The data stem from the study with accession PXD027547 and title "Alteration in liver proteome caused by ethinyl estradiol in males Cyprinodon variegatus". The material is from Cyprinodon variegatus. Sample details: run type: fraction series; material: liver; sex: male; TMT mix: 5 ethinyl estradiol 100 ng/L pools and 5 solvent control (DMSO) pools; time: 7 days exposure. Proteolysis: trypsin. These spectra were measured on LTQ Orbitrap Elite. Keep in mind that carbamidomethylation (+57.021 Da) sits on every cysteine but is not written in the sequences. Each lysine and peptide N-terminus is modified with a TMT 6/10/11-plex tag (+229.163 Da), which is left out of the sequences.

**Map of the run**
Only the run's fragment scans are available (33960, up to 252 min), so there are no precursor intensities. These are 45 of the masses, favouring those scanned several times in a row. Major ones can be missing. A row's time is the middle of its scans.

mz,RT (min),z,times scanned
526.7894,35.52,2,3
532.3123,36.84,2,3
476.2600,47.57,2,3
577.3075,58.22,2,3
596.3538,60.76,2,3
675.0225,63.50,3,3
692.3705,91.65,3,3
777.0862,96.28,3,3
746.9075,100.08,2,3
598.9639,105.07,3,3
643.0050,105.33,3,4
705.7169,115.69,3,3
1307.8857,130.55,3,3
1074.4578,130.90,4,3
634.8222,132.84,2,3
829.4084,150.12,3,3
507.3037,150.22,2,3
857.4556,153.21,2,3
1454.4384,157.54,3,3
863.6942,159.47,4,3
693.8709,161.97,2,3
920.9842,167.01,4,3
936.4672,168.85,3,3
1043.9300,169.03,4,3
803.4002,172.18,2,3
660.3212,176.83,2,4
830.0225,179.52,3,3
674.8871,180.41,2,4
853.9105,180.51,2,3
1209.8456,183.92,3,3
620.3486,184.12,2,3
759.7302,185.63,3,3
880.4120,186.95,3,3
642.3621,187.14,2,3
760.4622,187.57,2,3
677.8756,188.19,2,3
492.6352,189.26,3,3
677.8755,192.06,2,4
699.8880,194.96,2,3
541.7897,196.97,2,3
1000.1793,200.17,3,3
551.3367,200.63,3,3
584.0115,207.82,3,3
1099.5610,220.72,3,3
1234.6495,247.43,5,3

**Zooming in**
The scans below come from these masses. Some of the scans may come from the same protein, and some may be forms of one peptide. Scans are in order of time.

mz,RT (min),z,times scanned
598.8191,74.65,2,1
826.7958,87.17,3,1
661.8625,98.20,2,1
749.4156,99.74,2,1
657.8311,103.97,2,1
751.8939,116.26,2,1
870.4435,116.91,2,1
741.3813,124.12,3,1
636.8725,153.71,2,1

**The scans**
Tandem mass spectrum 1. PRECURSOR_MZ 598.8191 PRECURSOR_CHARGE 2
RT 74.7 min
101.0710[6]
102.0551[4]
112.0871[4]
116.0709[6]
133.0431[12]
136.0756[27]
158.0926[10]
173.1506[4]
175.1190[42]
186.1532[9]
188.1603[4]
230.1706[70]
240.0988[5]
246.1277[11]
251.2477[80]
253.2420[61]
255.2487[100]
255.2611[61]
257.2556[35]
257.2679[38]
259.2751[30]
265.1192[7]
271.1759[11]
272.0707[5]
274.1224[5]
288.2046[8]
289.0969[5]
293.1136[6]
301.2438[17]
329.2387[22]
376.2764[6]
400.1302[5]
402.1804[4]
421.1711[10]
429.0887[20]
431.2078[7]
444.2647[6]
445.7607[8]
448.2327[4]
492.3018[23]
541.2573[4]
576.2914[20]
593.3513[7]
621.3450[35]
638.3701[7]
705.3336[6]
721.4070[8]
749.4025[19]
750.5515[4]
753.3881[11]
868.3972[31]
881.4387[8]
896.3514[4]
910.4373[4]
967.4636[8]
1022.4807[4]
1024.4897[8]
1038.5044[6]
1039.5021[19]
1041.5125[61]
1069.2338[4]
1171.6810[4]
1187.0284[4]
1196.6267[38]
Peak assignments: 175.12 -> y1 | 288.20 -> y2 | 448.23 -> y3 | 576.29 -> y4 | 705.33 -> y5 | 868.40 -> y6 | 329.24 -> b1 | 492.30 -> b2 | 621.35 -> b3 | 749.40 -> b4 | 158.09 -> y1-NH3 | 271.18 -> y2-NH3 | 431.21 -> y3-NH3 | 301.24 -> a1 | 593.35 -> a3 | 721.41 -> a4 | 1196.63 -> p | 402.18 -> internal-QCL | 421.17 -> internal-YEQ | 101.07 -> imm. Q | 102.06 -> imm. E | 112.09 -> imm. R-NH3 | 133.04 -> imm. C(cam) | 136.08 -> imm. Y | 230.17 -> whole tag
Leading candidate: VYEQCLR
Probability: 99%
Source protein: Low molecular weight phosphotyrosine protein phosphatase (A0A3Q2EGH1)

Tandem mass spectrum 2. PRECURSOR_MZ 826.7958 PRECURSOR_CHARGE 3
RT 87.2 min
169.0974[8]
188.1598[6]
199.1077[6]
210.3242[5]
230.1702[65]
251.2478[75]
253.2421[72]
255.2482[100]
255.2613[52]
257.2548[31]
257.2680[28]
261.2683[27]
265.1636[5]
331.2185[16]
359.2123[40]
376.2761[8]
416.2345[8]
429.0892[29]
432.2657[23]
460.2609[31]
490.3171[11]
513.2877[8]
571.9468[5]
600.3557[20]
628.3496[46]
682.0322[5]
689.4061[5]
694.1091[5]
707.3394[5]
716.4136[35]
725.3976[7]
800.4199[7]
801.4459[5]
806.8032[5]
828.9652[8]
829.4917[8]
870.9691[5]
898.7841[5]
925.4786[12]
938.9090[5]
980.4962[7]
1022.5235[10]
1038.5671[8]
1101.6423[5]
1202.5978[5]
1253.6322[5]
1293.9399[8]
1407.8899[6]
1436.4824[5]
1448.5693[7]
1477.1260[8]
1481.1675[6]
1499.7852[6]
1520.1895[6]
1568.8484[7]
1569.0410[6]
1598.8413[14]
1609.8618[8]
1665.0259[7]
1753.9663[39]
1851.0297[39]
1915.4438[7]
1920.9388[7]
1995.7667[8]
Peak assignments: 376.28 -> y1 | 490.32 -> y2 | 716.41 -> y4 | 829.49 -> y5 | 1202.60 -> y8 | 828.97 -> y10²⁺ | 1753.97 -> y11 | 1851.03 -> y12 | 359.21 -> b1 | 460.26 -> b2 | 628.35 -> b4 | 725.40 -> b5 | 331.22 -> a1 | 432.27 -> a2 | 600.36 -> a4 | 925.48 -> internal-PPKEED | 230.17 -> whole tag
Leading candidate: ETPAPPPKEEDLPENK
Probability: 99%
Source protein: Stress-induced-phosphoprotein 1 (A0A3Q2DAR3)

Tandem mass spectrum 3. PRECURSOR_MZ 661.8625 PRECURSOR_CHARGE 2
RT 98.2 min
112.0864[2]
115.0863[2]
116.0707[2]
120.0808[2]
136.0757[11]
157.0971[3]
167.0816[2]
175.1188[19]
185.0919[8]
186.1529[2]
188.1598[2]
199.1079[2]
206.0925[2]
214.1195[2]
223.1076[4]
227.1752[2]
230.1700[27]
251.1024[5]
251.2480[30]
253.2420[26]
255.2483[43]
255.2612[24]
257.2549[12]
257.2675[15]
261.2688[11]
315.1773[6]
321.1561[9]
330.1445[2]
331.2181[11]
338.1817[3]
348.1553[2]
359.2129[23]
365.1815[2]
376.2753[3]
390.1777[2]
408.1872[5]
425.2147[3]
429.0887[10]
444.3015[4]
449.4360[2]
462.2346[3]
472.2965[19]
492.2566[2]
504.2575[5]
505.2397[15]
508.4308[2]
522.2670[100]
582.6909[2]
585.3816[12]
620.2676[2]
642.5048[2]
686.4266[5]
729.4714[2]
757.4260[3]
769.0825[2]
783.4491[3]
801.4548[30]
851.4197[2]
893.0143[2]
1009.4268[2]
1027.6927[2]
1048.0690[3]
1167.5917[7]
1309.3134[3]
Peak assignments: 175.12 -> y1 | 338.18 -> y2 | 425.21 -> y3 | 522.27 -> y4 | 851.42 -> y7 | 359.21 -> b1 | 472.30 -> b2 | 585.38 -> b3 | 686.43 -> b4 | 801.45 -> b5 | 321.16 -> y2-NH3 | 408.19 -> y3-NH3 | 504.26 -> y4-H2O | 505.24 -> y4-NH3 | 620.27 -> y5-NH3 | 783.45 -> b5-H2O | 331.22 -> a1 | 444.30 -> a2 | 157.10 -> internal-PS-CO | 167.08 -> internal-PS-H2O | 185.09 -> internal-PS | 223.11 -> internal-SY-CO | 227.18 -> internal-LL | 251.10 -> internal-SY | 330.14 -> internal-PSY-H2O | 348.16 -> internal-PSY | 112.09 -> imm. R-NH3 | 136.08 -> imm. Y | 230.17 -> whole tag
Leading candidate: ELLTDPSYR
Probability: 99%
Source protein: Stress-induced-phosphoprotein 1 (A0A3Q2DAR3)

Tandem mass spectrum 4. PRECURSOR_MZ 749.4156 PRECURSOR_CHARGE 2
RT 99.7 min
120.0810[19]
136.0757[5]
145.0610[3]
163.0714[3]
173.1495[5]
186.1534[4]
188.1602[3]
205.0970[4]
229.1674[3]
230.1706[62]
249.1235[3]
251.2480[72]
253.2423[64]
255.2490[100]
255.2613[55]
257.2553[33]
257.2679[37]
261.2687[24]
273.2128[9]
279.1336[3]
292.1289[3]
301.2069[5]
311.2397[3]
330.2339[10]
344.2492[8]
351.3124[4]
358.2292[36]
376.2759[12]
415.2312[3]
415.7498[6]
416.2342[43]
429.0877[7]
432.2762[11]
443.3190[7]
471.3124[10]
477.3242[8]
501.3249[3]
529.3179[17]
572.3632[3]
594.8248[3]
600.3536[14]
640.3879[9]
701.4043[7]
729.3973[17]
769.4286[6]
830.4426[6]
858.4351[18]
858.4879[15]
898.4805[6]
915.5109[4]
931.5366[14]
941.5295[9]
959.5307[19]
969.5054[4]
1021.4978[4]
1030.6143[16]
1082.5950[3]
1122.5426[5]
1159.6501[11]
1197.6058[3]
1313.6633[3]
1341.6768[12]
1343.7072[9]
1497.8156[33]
Peak assignments: 376.28 -> y1 | 477.32 -> y2 | 640.39 -> y3 | 769.43 -> y4 | 898.48 -> y5 | 969.51 -> y6 | 1082.60 -> y7 | 1197.61 -> y8 | 301.21 -> b1 | 416.23 -> b2 | 529.32 -> b3 | 600.35 -> b4 | 729.40 -> b5 | 858.44 -> b6 | 1021.50 -> b7 | 1122.54 -> b8 | 273.21 -> a1 | 501.32 -> a3 | 572.36 -> a4 | 701.40 -> a5 | 830.44 -> a6 | 1497.82 -> p | 136.08 -> imm. Y | 230.17 -> whole tag
Leading candidate: ADLAEEYTK
Probability: 99%
Source protein: a variant or close relative of E2 ubiquitin-conjugating enzyme (A0A3Q2ECQ2)

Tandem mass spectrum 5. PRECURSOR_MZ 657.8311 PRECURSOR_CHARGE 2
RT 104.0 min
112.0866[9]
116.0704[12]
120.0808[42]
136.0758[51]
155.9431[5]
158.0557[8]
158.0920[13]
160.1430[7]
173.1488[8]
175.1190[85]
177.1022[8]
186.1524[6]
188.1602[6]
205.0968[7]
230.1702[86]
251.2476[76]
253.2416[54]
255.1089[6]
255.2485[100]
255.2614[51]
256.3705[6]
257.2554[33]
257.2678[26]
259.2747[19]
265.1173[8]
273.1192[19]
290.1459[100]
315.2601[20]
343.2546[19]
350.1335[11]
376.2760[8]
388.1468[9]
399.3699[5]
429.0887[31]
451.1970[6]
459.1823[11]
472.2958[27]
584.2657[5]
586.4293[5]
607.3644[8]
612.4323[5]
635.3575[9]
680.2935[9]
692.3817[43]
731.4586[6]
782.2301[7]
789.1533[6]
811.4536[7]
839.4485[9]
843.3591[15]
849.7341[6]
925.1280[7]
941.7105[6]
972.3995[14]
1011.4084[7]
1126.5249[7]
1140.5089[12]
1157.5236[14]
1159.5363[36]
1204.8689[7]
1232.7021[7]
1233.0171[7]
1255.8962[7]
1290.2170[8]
Peak assignments: 175.12 -> y1 | 290.15 -> y2 | 680.29 -> y6 | 843.36 -> y7 | 972.40 -> y8 | 343.25 -> b1 | 472.30 -> b2 | 635.36 -> b3 | 692.38 -> b4 | 839.45 -> b5 | 158.09 -> y1-NH3 | 273.12 -> y2-NH3 | 388.15 -> y3-NH3 | 459.18 -> y4-NH3 | 315.26 -> a1 | 607.36 -> a3 | 811.45 -> a5 | 350.13 -> internal-EYG | 112.09 -> imm. R-NH3 | 120.08 -> imm. F | 136.08 -> imm. Y | 230.17 -> whole tag
Leading candidate: IEYGFADDR
Probability: 95%
Source protein: UDP-glucose ceramide glucosyltransferase-like 1 (A0A3Q2CD61)

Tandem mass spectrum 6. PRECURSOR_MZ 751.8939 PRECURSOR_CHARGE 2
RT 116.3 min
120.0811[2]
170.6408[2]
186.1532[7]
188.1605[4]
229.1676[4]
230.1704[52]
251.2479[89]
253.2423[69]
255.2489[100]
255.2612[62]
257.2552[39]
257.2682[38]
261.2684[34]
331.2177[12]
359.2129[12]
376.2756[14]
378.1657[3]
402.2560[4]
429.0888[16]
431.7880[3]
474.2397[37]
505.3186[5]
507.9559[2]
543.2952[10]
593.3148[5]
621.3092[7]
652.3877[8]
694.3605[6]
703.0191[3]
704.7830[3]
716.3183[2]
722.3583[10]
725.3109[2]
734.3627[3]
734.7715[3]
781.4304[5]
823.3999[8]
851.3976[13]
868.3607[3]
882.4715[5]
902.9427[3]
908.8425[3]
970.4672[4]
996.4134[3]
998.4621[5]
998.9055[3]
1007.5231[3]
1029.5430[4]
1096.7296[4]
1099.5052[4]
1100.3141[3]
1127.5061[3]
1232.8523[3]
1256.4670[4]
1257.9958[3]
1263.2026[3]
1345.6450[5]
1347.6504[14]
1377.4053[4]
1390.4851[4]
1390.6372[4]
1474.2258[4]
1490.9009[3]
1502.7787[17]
Peak assignments: 376.28 -> y1 | 505.32 -> y2 | 652.39 -> y3 | 781.43 -> y4 | 882.47 -> y5 | 1029.54 -> y6 | 359.21 -> b1 | 474.24 -> b2 | 621.31 -> b3 | 722.36 -> b4 | 851.40 -> b5 | 998.46 -> b6 | 1127.51 -> b7 | 331.22 -> a1 | 593.31 -> a3 | 694.36 -> a4 | 823.40 -> a5 | 970.47 -> a6 | 1502.78 -> p | 120.08 -> imm. F | 230.17 -> whole tag
Leading candidate: EDFTEFEK
Probability: 99%
Source protein: Eukaryotic translation initiation factor 3, subunit Jb (A0A3Q2D6P6)

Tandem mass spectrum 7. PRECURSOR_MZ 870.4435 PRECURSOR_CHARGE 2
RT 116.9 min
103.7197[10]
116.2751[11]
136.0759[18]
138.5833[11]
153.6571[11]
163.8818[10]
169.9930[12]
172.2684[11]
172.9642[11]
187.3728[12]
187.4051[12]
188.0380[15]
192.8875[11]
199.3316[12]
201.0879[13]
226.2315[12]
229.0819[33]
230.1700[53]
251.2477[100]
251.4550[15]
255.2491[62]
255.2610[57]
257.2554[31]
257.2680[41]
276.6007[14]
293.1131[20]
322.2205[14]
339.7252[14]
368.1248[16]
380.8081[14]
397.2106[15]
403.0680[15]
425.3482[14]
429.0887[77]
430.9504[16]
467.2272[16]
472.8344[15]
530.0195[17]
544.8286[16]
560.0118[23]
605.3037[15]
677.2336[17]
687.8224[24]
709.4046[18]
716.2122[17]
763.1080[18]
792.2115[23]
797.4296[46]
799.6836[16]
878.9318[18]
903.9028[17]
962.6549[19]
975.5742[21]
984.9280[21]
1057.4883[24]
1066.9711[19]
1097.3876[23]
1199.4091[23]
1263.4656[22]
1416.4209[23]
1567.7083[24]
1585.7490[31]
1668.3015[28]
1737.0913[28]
Peak assignments: 467.23 -> y3 | 1057.49 -> y8 | 797.43 -> b6 | 136.08 -> imm. Y | 230.17 -> whole tag
Leading candidate: GPAIDNLAYEYER
Probability: 30%
Other contenders: something unlisted (70%)
Source protein: Tumor necrosis factor receptor type 1-associated DEATH domain protein (A0A3Q2GCF0), if the peptide is right

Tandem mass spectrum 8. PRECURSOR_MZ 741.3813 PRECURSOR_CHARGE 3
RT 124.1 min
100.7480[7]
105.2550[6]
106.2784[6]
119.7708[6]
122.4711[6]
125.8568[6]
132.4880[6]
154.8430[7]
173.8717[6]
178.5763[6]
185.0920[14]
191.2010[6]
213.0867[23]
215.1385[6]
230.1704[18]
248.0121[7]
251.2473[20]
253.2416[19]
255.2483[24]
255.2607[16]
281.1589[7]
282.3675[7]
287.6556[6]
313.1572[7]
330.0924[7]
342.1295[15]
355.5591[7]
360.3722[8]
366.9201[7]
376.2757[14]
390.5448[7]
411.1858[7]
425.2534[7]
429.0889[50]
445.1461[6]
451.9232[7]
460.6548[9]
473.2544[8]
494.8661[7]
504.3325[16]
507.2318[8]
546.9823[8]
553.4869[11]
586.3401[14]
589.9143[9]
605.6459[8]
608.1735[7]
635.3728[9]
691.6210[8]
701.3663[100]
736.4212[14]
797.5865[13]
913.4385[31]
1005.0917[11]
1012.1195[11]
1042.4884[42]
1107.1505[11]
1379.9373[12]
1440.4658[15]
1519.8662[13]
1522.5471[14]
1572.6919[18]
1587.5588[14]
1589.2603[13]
Peak assignments: 376.28 -> y1 | 504.33 -> y2 | 635.37 -> y3 | 736.42 -> y4 | 473.25 -> b2 | 586.34 -> b3 | 701.37 -> b4 | 913.44 -> b6 | 1042.49 -> b7 | 342.13 -> internal-PDE | 230.17 -> whole tag
Leading candidate: DQLDPDELETTTMQK
Probability: 99%
Source protein: UDP-glucose ceramide glucosyltransferase-like 1 (A0A3Q2CD61)

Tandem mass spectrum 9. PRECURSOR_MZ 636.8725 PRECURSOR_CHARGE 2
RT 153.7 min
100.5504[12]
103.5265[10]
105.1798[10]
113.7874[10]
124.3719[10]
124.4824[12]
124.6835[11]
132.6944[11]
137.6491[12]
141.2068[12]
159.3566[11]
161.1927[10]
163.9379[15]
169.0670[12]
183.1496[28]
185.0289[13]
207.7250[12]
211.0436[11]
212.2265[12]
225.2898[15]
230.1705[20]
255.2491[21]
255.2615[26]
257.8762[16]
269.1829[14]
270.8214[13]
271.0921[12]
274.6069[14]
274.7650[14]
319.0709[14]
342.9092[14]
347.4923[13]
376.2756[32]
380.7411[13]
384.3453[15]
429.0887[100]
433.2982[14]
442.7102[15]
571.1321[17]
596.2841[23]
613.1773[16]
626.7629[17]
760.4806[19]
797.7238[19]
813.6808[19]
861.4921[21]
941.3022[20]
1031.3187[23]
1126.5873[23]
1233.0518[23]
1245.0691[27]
Peak assignments: none
Leading candidate: unknown

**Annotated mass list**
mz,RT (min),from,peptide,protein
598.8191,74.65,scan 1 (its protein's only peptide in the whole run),VYEQCLR,Low molecular weight phosphotyrosine protein phosphatase (A0A3Q2EGH1) (rests on one peptide)
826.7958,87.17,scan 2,ETPAPPPKEEDLPENK,Stress-induced-phosphoprotein 1 (A0A3Q2DAR3)
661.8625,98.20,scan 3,ELLTDPSYR,Stress-induced-phosphoprotein 1 (A0A3Q2DAR3)
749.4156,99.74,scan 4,ADLAEEYTK,a variant or close relative of E2 ubiquitin-conjugating enzyme (A0A3Q2ECQ2)
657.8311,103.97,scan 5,IEYGFADDR,UDP-glucose ceramide glucosyltransferase-like 1 (A0A3Q2CD61)
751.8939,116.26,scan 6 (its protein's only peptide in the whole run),EDFTEFEK,"Eukaryotic translation initiation factor 3, subunit Jb (A0A3Q2D6P6) (rests on one peptide)"
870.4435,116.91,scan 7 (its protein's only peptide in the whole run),GPAIDNLAYEYER (only a guess),"Tumor necrosis factor receptor type 1-associated DEATH domain protein (A0A3Q2GCF0), if the peptide is right (rests on one peptide)"
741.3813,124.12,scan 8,DQLDPDELETTTMQK,UDP-glucose ceramide glucosyltransferase-like 1 (A0A3Q2CD61)
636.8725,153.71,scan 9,unassigned,-

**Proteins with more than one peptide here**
- Scans 2 and 3: 2 peptides of Stress-induced-phosphoprotein 1 (A0A3Q2DAR3). These scans cover residues 145-153 and 207-222 of its 543 residues.
- Scans 5 and 8: 2 peptides of UDP-glucose ceramide glucosyltransferase-like 1 (A0A3Q2CD61). These scans cover residues 633-647 and 945-953 of its 1528 residues.